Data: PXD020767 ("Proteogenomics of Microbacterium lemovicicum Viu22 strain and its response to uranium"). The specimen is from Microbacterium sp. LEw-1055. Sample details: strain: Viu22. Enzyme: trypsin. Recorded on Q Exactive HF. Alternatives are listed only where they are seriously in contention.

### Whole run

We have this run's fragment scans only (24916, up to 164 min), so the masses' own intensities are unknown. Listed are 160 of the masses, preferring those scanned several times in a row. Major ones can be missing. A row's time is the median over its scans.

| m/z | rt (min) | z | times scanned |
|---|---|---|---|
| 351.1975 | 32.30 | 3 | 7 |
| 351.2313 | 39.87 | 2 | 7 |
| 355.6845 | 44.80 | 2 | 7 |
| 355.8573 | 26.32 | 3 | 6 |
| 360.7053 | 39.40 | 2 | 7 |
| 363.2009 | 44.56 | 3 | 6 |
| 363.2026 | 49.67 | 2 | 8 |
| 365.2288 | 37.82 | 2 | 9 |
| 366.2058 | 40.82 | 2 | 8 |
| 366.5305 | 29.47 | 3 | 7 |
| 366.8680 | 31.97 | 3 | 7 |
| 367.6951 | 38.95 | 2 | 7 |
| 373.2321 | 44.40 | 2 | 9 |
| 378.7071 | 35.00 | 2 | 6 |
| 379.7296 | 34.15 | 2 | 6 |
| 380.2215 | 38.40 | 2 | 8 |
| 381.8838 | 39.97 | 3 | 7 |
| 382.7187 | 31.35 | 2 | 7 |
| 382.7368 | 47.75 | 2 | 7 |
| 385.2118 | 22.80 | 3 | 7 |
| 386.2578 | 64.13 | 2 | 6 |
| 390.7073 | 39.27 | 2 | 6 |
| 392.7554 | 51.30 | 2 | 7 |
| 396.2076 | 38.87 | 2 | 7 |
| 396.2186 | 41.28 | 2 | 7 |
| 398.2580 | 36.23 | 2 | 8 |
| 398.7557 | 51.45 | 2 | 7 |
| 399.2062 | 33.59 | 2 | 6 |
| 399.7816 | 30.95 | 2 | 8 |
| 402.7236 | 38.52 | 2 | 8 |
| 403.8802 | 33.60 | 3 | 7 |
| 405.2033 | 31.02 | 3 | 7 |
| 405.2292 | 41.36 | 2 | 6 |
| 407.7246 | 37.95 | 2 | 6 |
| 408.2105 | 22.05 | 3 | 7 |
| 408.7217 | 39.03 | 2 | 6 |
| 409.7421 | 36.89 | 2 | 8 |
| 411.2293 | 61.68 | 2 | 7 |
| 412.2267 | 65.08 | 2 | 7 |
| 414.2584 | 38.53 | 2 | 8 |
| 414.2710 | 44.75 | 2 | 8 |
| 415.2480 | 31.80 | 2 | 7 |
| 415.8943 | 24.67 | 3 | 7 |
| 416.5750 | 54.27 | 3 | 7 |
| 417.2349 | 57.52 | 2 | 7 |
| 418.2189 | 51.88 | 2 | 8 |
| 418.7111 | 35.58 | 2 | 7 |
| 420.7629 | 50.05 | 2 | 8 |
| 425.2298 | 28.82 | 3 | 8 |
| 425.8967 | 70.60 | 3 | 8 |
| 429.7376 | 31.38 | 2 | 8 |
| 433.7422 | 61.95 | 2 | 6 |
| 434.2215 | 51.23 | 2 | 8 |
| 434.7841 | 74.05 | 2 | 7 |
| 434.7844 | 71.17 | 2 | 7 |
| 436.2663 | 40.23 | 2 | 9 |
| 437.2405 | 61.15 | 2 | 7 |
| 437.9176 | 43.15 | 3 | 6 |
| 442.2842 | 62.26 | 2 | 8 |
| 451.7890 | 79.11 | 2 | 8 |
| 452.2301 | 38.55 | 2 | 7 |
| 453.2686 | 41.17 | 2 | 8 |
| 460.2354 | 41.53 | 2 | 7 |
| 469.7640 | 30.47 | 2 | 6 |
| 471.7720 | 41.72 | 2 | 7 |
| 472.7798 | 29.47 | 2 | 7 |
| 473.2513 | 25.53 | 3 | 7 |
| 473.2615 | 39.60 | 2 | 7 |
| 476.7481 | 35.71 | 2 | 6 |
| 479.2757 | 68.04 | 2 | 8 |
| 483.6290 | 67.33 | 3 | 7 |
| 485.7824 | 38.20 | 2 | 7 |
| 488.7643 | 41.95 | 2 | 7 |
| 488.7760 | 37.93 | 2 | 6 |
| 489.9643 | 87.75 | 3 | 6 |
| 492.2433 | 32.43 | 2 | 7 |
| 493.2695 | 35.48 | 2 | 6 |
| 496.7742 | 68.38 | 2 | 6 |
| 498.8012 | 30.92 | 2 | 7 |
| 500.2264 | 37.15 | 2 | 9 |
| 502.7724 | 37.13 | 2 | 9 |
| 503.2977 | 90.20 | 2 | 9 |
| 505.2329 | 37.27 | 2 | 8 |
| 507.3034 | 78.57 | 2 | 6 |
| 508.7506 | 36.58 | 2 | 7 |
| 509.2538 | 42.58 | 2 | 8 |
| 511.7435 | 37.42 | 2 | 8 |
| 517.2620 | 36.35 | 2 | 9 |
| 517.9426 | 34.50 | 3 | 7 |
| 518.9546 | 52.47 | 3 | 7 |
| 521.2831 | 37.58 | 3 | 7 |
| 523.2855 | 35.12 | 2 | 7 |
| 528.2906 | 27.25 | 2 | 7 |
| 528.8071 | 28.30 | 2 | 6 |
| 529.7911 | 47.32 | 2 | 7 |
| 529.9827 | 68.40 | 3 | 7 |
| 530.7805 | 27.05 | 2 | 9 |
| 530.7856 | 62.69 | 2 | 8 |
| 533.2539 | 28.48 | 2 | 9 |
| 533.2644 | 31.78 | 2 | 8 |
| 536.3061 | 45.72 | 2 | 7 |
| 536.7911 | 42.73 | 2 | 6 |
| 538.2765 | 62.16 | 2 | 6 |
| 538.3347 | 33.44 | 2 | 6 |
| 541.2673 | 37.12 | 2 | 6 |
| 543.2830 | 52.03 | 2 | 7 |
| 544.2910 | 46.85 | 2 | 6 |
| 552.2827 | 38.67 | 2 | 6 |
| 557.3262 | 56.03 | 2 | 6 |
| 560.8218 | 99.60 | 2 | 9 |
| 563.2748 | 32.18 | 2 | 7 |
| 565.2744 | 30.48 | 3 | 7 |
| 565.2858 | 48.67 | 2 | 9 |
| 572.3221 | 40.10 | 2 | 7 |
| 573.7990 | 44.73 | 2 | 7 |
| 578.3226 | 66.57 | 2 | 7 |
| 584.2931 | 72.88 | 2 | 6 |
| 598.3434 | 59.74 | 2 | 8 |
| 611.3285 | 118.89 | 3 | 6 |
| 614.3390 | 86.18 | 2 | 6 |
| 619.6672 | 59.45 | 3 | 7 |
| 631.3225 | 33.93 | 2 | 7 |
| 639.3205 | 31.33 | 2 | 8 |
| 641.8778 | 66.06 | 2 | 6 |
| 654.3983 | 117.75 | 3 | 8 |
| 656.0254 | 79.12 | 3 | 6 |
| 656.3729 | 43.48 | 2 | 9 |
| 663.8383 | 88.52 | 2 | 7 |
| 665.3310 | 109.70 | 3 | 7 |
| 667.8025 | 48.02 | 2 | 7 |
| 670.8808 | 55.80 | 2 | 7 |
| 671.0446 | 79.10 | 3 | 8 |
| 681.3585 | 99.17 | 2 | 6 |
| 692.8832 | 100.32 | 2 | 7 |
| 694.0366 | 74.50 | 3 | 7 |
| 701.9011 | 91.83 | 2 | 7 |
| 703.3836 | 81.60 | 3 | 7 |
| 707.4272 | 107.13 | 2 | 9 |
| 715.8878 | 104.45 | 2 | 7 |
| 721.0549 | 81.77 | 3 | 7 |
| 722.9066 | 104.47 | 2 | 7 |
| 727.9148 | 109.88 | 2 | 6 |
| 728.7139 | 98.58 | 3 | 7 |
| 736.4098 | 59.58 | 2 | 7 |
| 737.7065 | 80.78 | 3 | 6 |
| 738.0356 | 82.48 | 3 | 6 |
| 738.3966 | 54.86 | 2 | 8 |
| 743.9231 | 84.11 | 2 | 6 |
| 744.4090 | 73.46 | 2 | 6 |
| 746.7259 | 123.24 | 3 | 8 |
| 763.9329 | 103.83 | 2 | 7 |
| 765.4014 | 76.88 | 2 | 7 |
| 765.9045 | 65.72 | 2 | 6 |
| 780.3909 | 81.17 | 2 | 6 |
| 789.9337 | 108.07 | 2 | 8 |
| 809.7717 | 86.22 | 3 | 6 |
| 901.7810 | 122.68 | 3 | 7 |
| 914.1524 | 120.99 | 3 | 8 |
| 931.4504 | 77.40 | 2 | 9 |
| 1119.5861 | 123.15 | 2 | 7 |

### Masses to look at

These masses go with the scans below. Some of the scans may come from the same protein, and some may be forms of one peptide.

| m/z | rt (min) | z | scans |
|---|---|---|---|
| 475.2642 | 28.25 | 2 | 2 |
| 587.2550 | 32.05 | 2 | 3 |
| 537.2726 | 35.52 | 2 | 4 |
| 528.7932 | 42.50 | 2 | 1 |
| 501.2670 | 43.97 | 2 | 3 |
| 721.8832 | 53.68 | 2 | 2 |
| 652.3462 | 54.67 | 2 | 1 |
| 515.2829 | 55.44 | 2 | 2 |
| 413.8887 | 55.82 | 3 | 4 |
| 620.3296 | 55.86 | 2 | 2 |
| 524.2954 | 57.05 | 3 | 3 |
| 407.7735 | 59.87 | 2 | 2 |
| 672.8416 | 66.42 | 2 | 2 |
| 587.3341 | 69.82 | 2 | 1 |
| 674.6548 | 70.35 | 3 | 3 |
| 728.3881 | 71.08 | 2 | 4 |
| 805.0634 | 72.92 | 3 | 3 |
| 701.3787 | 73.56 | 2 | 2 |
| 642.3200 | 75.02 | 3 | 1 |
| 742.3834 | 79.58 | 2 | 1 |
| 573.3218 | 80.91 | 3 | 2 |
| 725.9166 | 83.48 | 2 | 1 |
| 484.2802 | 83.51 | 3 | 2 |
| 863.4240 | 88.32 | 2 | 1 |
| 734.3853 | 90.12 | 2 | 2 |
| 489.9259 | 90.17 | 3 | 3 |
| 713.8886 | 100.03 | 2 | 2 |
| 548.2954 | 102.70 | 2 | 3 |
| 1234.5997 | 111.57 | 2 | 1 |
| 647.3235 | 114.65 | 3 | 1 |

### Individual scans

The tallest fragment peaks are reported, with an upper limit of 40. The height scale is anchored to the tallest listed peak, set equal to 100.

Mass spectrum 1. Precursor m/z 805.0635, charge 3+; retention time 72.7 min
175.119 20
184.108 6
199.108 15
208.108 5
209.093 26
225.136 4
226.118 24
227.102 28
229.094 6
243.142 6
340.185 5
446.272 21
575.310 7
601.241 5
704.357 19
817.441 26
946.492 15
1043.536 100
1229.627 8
Annotated peaks:
  175.119 y1
  446.272 y4
  575.310 y5
  704.357 y6
  817.441 y7
  946.492 y8
  1043.536 y9
  1229.627 y11
  243.142 b2
  225.136 b2-H2O
  226.118 b2-NH3
  199.108 internal PE-CO
  209.093 internal PE-H2O
  227.102 internal PE
  229.094 internal NN
  340.185 internal PEL
Assignment: NKNNLSNHFDSVPELEESLAR (confidence 90%)

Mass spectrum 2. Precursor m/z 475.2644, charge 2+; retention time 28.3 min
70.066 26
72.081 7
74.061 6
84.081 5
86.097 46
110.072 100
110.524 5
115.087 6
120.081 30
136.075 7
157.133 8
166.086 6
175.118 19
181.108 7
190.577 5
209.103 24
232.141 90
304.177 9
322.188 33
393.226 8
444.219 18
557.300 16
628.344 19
Annotated peaks:
  175.118 y1
  232.141 y2
  444.219 y4
  557.300 y5
  628.344 y6
  322.188 b3
  393.226 b4
  304.177 b3-H2O
  157.133 a2
  181.108 internal HA-CO
  209.103 internal HA
  70.066 immonium P
  86.097 immonium L/I
  110.072 immonium H
Assignment: ALHALPDGR (confidence 99%)
From: DNA-binding protein (RSA3_02715, A0A147FB76, Microbacterium testaceum)

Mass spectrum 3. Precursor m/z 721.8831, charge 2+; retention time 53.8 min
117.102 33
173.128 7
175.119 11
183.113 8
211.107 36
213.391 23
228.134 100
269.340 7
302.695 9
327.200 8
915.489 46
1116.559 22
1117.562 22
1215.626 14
Annotated peaks:
  175.119 y1
  915.489 y8
  1116.559 y10
  1215.626 y11
  228.134 b2
  327.200 b3
  211.107 b2-NH3
  1117.562 y10 iso1
Assignment: VQVSNPTDTVNIR (confidence 90%)

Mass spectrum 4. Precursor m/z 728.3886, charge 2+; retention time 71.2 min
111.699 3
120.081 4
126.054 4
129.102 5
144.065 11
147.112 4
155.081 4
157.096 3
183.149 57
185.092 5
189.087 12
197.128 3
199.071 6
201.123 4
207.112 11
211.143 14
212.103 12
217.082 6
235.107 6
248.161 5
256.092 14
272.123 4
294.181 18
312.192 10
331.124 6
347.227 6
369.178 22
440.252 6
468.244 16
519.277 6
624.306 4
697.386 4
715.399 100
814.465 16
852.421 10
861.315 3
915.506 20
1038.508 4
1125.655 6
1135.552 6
Annotated peaks:
  147.112 y1
  248.161 y2
  347.227 y3
  519.277 y5
  715.399 y7
  814.465 y8
  915.506 y9
  1125.655 y11
  217.082 b2
  331.124 b4
  129.102 y1-H2O
  697.386 y7-H2O
  199.071 b2-H2O
  256.092 b3-H2O
  624.306 b7-H2O
  189.087 a2
  155.081 internal GP
  157.096 internal VG
  183.149 internal PI-CO
  197.128 internal VP
  201.123 internal TV
  211.143 internal PI
  212.103 internal GGP
  272.123 internal VGD
  294.181 internal PIT-H2O
  312.192 internal PIT
  369.178 internal PVGD
  468.244 internal PVGDV
Assignment: DTGGPITVPVGDVTK (confidence 99%)

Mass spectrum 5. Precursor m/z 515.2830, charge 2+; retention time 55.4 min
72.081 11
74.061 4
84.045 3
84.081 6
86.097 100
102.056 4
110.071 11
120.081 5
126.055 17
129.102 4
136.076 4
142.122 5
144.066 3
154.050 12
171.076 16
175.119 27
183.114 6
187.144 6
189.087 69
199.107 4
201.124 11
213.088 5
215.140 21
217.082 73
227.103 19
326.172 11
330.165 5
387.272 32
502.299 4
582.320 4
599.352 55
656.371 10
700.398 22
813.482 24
Annotated peaks:
  175.119 y1
  387.272 y3
  502.299 y4
  599.352 y5
  700.398 y6
  813.482 y7
  217.082 b2
  330.165 b3
  582.320 y5-NH3
  189.087 a2
  187.144 internal IT-CO
  199.107 internal TP
  213.088 internal PD
  215.140 internal IT
  326.172 internal PDL
  72.081 immonium V
  74.061 immonium T
  84.045 immonium E-H2O
  86.097 immonium L/I
  102.056 immonium E
Assignment: SEITPDLVR (confidence 99%)
From: Aspartyl/glutamyl-tRNA(Asn/Gln) amidotransferase subunit C (gatC, A0A147EUS2, Microbacterium testaceum)

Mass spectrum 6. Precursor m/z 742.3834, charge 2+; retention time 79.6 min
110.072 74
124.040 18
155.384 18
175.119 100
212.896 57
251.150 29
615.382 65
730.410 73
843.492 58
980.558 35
Annotated peaks:
  175.119 y1
  615.382 y5
  730.410 y6
  843.492 y7
  980.558 y8
  251.150 internal LH
  110.072 immonium H
Assignment: GM[+15.9949]GELHLDILVDR (confidence 90%)
From: Elongation factor G (fusA, A0A4Y3QGD4, Microbacterium testaceum)

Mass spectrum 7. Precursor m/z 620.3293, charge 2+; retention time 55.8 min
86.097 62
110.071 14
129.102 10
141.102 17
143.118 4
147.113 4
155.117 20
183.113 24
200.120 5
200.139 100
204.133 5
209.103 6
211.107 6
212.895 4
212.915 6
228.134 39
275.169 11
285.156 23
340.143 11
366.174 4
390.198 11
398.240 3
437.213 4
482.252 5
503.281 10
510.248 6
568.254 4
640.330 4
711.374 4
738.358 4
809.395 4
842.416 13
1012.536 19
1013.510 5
Annotated peaks:
  147.113 y1
  204.133 y2
  275.169 y3
  390.198 y4
  503.281 y5
  640.330 y6
  711.374 y7
  842.416 y8
  1012.536 y10
  228.134 b2
  285.156 b3
  398.240 b4
  129.102 y1-H2O
  211.107 b2-NH3
  510.248 b10-NH3(2+)
  200.139 a2
  209.103 internal AH
  340.143 internal MAH
  366.174 internal HID
  437.213 internal AHID
  86.097 immonium L/I
  110.071 immonium H
Assignment: NIGIMAHIDAGK (confidence 99%)
From: Elongation factor G (fusA, A0A4Y3QGD4, Microbacterium testaceum)

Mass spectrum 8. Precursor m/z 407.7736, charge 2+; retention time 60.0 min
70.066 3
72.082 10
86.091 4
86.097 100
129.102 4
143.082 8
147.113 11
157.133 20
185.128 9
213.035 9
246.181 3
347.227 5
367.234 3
Annotated peaks:
  147.113 y1
  246.181 y2
  347.227 y3
  185.128 b2
  129.102 y1-H2O
  157.133 a2
  72.082 immonium V
  86.097 immonium L/I
Assignment: LAGLITVK (confidence 98%)

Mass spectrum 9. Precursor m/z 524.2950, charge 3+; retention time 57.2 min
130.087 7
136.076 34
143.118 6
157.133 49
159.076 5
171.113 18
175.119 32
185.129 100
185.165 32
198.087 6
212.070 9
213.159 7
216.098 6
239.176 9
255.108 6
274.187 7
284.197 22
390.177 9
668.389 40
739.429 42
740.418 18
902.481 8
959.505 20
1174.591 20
Annotated peaks:
  175.119 y1
  274.187 y2
  668.389 y6
  739.429 y7
  902.481 y8
  959.505 y9
  1174.591 y12
  185.129 b2
  284.197 b3
  157.133 a2
  143.118 internal AV-CO
  159.076 internal GT
  171.113 internal AV
  185.165 internal VI-CO
  198.087 internal GGT-H2O
  213.159 internal VI
  216.098 internal GGT
  136.076 immonium Y
Assignment: IAVIGGTGYAGSHIVR (confidence 99%)

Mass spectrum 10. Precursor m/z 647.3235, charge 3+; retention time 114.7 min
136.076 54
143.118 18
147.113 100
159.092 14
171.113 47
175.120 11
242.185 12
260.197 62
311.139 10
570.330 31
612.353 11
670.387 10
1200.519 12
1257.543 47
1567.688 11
Annotated peaks:
  147.113 y1
  260.197 y2
  570.330 y4
  171.113 b2
  242.185 y2-H2O
  143.118 a2
  311.139 internal YF
  136.076 immonium Y
  159.092 immonium W
Assignment: LGGDDWDQRLVDYFIK (confidence 90%)

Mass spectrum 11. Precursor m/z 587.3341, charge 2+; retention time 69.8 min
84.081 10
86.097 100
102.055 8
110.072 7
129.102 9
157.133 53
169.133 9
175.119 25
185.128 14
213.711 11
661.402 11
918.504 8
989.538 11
Annotated peaks:
  175.119 y1
  661.402 y5
  918.504 y8
  989.538 y9
  185.128 b2
  157.133 a2
  86.097 immonium L/I
  102.055 immonium E
Assignment: ALAGAEPLYLR (confidence 90%)

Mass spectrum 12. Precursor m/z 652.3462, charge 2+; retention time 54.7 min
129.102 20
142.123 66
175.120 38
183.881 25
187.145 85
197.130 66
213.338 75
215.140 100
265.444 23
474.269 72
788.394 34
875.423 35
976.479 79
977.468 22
Annotated peaks:
  175.120 y1
  474.269 y4
  788.394 y8
  875.423 y9
  976.479 y10
  215.140 b2
  197.130 b2-H2O
  187.145 a2
Assignment: LTITSGAADAVER (confidence 99%)

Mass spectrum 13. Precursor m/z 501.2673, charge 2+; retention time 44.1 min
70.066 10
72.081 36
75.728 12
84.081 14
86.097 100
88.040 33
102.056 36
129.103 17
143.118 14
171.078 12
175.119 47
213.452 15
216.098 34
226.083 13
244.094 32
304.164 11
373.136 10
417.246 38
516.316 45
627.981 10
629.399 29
Annotated peaks:
  175.119 y1
  304.164 y2
  417.246 y3
  516.316 y4
  629.399 y5
  244.094 b2
  373.136 b3
  226.083 b2-H2O
  216.098 a2
  72.081 immonium V
  86.097 immonium L/I
  102.056 immonium E
Assignment: NEEIVIER (confidence 99%)
From: a variant or close relative of Elongation factor G (fusA, A0A4Y3QGD4, Microbacterium testaceum)

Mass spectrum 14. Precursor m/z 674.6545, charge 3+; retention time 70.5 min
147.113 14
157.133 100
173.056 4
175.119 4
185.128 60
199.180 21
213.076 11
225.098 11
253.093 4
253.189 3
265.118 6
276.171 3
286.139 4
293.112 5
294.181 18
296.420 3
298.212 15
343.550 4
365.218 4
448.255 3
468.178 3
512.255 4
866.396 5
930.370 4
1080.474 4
Annotated peaks:
  147.113 y1
  294.181 y2
  365.218 y3
  512.255 y4
  185.128 b2
  298.212 b3
  276.171 y2-H2O
  448.255 y4-CH4SO
  157.133 a2
  173.056 internal DG
  225.098 internal SH
  253.093 internal HD
  286.139 internal LDG
Assignment: AILLDGASHDVDSSEM[+15.9949]AFK (confidence 90%)
From: Elongation factor G (fusA, A0A4Y3QGD4, Microbacterium testaceum)

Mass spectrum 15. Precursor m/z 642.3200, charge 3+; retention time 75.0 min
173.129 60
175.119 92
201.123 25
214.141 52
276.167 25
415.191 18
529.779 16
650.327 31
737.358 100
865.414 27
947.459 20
Annotated peaks:
  175.119 y1
  650.327 y6
  737.358 y7
  865.414 y8
  947.459 b9
Assignment: ESM[+15.9949]KGVLADIQSGAFAER (confidence 90%)

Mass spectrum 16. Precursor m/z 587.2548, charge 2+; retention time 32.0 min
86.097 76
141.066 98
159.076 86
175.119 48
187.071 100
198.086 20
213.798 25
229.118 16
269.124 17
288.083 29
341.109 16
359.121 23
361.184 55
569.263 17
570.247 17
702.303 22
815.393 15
Annotated peaks:
  175.119 y1
  361.184 y3
  702.303 y6
  815.393 y7
  187.071 b2
  359.121 b4
  569.263 y5-H2O
  570.247 y5-NH3
  341.109 b4-H2O
  159.076 a2
  229.118 internal DL
  288.083 internal DGD
  86.097 immonium L/I
Assignment: ADGDLDPEGER (confidence 99%)

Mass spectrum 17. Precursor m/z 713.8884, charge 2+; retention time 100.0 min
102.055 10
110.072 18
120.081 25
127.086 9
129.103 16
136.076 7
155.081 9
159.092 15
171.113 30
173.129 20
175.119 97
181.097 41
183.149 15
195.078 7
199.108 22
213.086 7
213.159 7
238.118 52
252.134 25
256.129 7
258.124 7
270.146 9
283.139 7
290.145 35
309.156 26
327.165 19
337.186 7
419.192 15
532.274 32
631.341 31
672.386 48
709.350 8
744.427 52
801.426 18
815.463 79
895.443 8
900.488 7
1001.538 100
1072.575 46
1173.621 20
Annotated peaks:
  175.119 y1
  290.145 y2
  419.192 y3
  532.274 y4
  631.341 y5
  744.427 y6
  815.463 y7
  1001.538 y8
  1072.575 y9
  1173.621 y10
  337.186 b4-H2O
  129.103 a2
  127.086 internal GP-CO
  155.081 internal GP
  171.113 internal PT-CO
  181.097 internal PT-H2O
  199.108 internal PT
  213.159 internal LV
  238.118 internal GPT-H2O
  252.134 internal PTA-H2O
  256.129 internal GPT
  258.124 internal AW
  270.146 internal PTA
  327.165 internal GPTA
  102.055 immonium E
  159.092 immonium W
Assignment: VGPTAWALVIEDR (confidence 95%); else IGPSAWALVIEDR (confidence 5%)

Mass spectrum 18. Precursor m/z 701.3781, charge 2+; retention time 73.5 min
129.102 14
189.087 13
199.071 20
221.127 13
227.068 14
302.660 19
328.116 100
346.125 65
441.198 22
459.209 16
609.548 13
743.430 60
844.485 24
Annotated peaks:
  743.430 y7
  844.485 y8
  346.125 b3
  459.209 b4
  129.102 y1-H2O
  227.068 b2-H2O
  328.116 b3-H2O
  441.198 b4-H2O
Assignment: [+42.0106]-SDTLVTPPTTVTK (confidence 90%)

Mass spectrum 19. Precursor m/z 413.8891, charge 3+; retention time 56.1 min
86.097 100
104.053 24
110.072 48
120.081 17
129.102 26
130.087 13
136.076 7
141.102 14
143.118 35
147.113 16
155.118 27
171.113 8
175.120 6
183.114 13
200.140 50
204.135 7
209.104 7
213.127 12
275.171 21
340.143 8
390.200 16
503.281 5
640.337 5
The same neutral mass as scan 7, at another charge and at about the same time. The peaks in common include that scan's y1, y2, y3, y4, y5 and y6.
Annotated peaks:
  147.113 y1
  204.135 y2
  275.171 y3
  390.200 y4
  503.281 y5
  640.337 y6
  129.102 y1-H2O
  130.087 y1-NH3
  200.140 a2
  143.118 internal IG-CO
  171.113 internal IG
  209.104 internal AH
  340.143 internal MAH
  86.097 immonium L/I
  104.053 immonium M
  110.072 immonium H
Assignment: NIGIMAHIDAGK (confidence 99%)
From: Elongation factor G (fusA, A0A4Y3QGD4, Microbacterium testaceum)

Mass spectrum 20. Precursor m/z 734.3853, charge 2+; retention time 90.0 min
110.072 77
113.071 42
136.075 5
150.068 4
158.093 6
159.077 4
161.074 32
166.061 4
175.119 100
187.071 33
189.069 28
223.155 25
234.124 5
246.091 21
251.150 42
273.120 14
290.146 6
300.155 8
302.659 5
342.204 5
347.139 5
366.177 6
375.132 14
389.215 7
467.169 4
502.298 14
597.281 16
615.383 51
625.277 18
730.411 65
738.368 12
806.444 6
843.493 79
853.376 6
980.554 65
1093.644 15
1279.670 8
Against scan 6, the neutral mass is about 16.00 Da lighter. Shared peaks include that scan's y1, y5, y6, y7 and y8.
Annotated peaks:
  175.119 y1
  290.146 y2
  389.215 y3
  502.298 y4
  615.383 y5
  730.411 y6
  843.493 y7
  980.554 y8
  1093.644 y9
  189.069 b2
  246.091 b3
  375.132 b4
  625.277 b6
  738.368 b7
  158.093 y1-NH3
  273.120 y2-NH3
  161.074 a2
  347.139 a4
  597.281 a6
  159.077 internal GE-CO
  187.071 internal GE
  223.155 internal LH-CO
  251.150 internal LH
  300.155 internal GEL
  342.204 internal LDI
  366.177 internal HLD
  110.072 immonium H
Assignment: GMGELHLDILVDR (confidence 99%)
From: Elongation factor G (fusA, A0A4Y3QGD4, Microbacterium testaceum)

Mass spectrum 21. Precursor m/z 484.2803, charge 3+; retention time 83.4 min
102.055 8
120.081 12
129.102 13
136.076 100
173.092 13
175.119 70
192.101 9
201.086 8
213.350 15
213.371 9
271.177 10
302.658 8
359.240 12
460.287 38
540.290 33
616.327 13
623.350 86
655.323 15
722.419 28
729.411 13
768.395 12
Annotated peaks:
  175.119 y1
  359.240 y3
  460.287 y4
  623.350 y5
  722.419 y6
  616.327 b6
  729.411 b7
  271.177 y2-NH3
  173.092 internal TA
  201.086 internal AE
  102.055 immonium E
  136.076 immonium Y
Assignment: KSIAESIVYTALR (confidence 99%)

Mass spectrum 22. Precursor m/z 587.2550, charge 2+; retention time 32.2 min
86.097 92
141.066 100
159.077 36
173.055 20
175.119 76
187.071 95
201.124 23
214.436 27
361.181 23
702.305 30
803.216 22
Same precursor as scan 16 and at about the same time. Recurring here: scan 16's b2, y1, y3 and y6.
Annotated peaks:
  175.119 y1
  361.181 y3
  702.305 y6
  187.071 b2
  159.077 a2
  173.055 internal DG
  86.097 immonium L/I
Assignment: ADGDLDPEGER (confidence 90%)

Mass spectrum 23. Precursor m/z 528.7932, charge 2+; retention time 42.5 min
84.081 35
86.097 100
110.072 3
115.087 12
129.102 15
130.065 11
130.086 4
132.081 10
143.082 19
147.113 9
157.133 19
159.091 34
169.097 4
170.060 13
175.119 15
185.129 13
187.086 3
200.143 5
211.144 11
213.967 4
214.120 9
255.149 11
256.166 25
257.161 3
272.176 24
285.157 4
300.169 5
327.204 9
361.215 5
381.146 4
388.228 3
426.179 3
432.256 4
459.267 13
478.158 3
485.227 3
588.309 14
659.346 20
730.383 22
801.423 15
Annotated peaks:
  175.119 y1
  388.228 y4
  459.267 y5
  588.309 y6
  659.346 y7
  730.383 y8
  801.423 y9
  143.082 b2
  256.166 b3
  327.204 b4
  300.169 y3-NH3
  115.087 a2
  157.133 internal AL-CO
  185.129 internal AL
  214.120 internal AAA
  285.157 internal AAAA
  86.097 immonium L/I
Assignment: AALAAAEAAAAR (confidence 99%)

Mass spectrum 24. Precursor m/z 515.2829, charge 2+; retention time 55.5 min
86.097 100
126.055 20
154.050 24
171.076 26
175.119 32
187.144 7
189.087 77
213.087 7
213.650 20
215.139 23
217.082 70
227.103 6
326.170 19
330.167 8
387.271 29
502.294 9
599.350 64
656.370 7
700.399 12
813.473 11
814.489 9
The same precursor as scan 5 and at about the same time. Recurring here: scan 5's b2, b3, y1, y3, y4, y5 and y6.
Annotated peaks:
  175.119 y1
  387.271 y3
  502.294 y4
  599.350 y5
  700.399 y6
  217.082 b2
  330.167 b3
  189.087 a2
  187.144 internal IT-CO
  213.087 internal PD
  215.139 internal IT
  326.170 internal PDL
  86.097 immonium L/I
Assignment: SEITPDLVR (confidence 99%)
From: Aspartyl/glutamyl-tRNA(Asn/Gln) amidotransferase subunit C (gatC, A0A147EUS2, Microbacterium testaceum)

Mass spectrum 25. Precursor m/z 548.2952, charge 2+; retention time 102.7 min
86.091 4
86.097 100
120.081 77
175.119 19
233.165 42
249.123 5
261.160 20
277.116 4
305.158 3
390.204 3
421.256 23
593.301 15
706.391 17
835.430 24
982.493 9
Annotated peaks:
  175.119 y1
  421.256 y3
  593.301 y5
  706.391 y6
  835.430 y7
  982.493 y8
  261.160 b2
  390.204 b3
  305.158 y2-NH3
  233.165 a2
  249.123 internal FE-CO
  277.116 internal FE
  86.097 immonium L/I
  120.081 immonium F
Assignment: IFEIGDVFR (confidence 99%)

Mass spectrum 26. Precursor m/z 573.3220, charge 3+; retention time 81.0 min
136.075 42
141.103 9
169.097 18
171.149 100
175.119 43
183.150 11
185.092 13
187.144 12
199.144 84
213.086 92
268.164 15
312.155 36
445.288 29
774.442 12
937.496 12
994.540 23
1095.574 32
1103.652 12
Annotated peaks:
  175.119 y1
  445.288 y4
  774.442 y7
  937.496 y8
  994.540 y9
  1095.574 y10
  199.144 b2
  171.149 a2
  185.092 internal PD-CO
  213.086 internal PD
  312.155 internal PDV
  136.075 immonium Y
Assignment: VVLPDVTGYTLDAAKR (confidence 90%)

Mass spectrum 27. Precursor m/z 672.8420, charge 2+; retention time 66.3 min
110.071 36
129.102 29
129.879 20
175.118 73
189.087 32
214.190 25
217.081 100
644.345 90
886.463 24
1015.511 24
Annotated peaks:
  175.118 y1
  644.345 y6
  886.463 y8
  1015.511 y9
  217.081 b2
  189.087 a2
Assignment: SEIEEIANNAVR (confidence 90%)

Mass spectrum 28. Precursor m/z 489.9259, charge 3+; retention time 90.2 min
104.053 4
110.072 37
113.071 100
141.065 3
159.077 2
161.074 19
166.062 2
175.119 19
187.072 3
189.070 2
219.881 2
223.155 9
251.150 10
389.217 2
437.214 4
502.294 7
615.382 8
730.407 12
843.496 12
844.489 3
The same neutral mass as scan 20, at another charge and at about the same time. Recurring here: scan 20's b2, y1, y3, y4, y5, y6 and y7.
Annotated peaks:
  175.119 y1
  389.217 y3
  502.294 y4
  615.382 y5
  730.407 y6
  843.496 y7
  189.070 b2
  161.074 a2
  159.077 internal GE-CO
  187.072 internal GE
  223.155 internal LH-CO
  251.150 internal LH
  437.214 internal GELH
  104.053 immonium M
  110.072 immonium H
Assignment: GMGELHLDILVDR (confidence 99%)
From: Elongation factor G (fusA, A0A4Y3QGD4, Microbacterium testaceum)

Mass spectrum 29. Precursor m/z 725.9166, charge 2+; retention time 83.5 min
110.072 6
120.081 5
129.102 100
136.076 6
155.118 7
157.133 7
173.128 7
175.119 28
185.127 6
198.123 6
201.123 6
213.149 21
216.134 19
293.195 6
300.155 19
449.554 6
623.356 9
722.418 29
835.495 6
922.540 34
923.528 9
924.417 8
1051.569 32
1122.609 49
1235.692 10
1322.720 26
Same neutral mass as scan 21, at another charge and at about the same time. Shared peaks include that scan's y1, y5 and y6.
Annotated peaks:
  175.119 y1
  623.356 y5
  722.418 y6
  835.495 y7
  922.540 y8
  1051.569 y9
  1122.609 y10
  1235.692 y11
  1322.720 y12
  216.134 b2
  198.123 b2-H2O
  300.155 b6-NH3(2+)
  157.133 internal IA-CO
  173.128 internal SI-CO
  185.127 internal IA
  201.123 internal SI
  136.076 immonium Y
Assignment: KSIAESIVYTALR (confidence 99%)

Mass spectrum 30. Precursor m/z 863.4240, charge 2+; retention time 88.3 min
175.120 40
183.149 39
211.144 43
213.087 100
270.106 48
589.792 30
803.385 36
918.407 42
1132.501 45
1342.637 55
Annotated peaks:
  175.120 y1
  803.385 y7
  918.407 y8
  1132.501 y10
  1342.637 y12
  183.149 internal PL-CO
  211.144 internal PL
  213.087 internal PD
  270.106 internal GPD
Assignment: LGPDPLVDDLAEGEER isolated at M+1 (confidence 90%)

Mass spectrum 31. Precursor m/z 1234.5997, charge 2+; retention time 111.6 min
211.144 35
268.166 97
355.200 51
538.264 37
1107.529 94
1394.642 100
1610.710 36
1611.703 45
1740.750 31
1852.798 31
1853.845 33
Annotated peaks:
  538.264 y4
  1107.529 y9
  1394.642 y12
  1610.710 y14
  211.144 b2
  268.166 b3
  355.200 internal PGLS
  1611.703 y14 iso1
Assignment: IPGLSFLESEGETPETIEAYER isolated at M+1 (confidence 90%)

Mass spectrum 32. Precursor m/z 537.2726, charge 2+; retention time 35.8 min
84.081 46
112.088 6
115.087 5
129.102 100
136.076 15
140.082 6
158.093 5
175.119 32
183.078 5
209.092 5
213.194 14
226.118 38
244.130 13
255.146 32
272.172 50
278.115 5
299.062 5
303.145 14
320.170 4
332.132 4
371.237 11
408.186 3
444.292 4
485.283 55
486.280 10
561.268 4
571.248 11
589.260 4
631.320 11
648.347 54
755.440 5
Annotated peaks:
  175.119 y1
  272.172 y2
  371.237 y3
  485.283 y4
  648.347 y5
  183.078 b2
  589.260 b5
  158.093 y1-NH3
  255.146 y2-NH3
  631.320 y5-NH3
  408.186 b4-H2O
  571.248 b5-H2O
  561.268 a5
  244.130 internal DK
  278.115 internal YN
  84.081 immonium K-NH3
  112.088 immonium R-NH3
  136.076 immonium Y
Assignment: [-17.0265]-QADKYNVPR (confidence 99%)
From: a variant or close relative of Elongation factor G (fusA, A0A4Y3QGD4, Microbacterium testaceum)

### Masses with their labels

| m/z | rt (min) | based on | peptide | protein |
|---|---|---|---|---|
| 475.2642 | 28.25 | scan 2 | ALHALPDGR | DNA-binding protein (A0A147FB76) |
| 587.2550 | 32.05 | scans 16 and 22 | ADGDLDPEGER | - |
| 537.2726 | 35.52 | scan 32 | [-17.0265]-QADKYNVPR | a variant or close relative of fusA |
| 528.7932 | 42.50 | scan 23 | AALAAAEAAAAR | - |
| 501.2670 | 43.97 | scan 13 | NEEIVIER | a variant or close relative of fusA |
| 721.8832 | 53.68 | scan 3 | VQVSNPTDTVNIR | - |
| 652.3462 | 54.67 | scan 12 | LTITSGAADAVER | - |
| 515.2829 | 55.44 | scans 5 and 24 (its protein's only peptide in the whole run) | SEITPDLVR | gatC (rests on one peptide) |
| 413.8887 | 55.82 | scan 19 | NIGIMAHIDAGK | fusA |
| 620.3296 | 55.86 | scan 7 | NIGIMAHIDAGK | fusA |
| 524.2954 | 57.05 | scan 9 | IAVIGGTGYAGSHIVR | - |
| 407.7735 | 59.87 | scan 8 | LAGLITVK | - |
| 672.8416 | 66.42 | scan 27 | SEIEEIANNAVR | - |
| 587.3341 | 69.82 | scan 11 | ALAGAEPLYLR | - |
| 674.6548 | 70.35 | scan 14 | AILLDGASHDVDSSEM[+15.9949]AFK | fusA |
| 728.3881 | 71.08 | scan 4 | DTGGPITVPVGDVTK | - |
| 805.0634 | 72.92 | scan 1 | NKNNLSNHFDSVPELEESLAR | - |
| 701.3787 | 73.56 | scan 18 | [+42.0106]-SDTLVTPPTTVTK | - |
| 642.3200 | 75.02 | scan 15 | ESM[+15.9949]KGVLADIQSGAFAER | - |
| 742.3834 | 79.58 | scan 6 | GM[+15.9949]GELHLDILVDR | fusA |
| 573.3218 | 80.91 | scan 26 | VVLPDVTGYTLDAAKR | - |
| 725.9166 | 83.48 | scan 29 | KSIAESIVYTALR | - |
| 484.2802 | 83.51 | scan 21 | KSIAESIVYTALR | - |
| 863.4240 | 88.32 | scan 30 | LGPDPLVDDLAEGEER isolated at M+1 | - |
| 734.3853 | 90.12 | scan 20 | GMGELHLDILVDR | fusA |
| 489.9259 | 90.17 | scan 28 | GMGELHLDILVDR | fusA |
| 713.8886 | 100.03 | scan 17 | VGPTAWALVIEDR | - |
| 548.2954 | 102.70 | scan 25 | IFEIGDVFR | - |
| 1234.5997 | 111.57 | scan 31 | IPGLSFLESEGETPETIEAYER isolated at M+1 | - |
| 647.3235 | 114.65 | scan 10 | LGGDDWDQRLVDYFIK | - |

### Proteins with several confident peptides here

- Scans 6, 7, 13, 14, 19, 20, 28 and 32: 5 peptides of Elongation factor G (fusA, A0A4Y3QGD4, Microbacterium testaceum) or of its close relatives.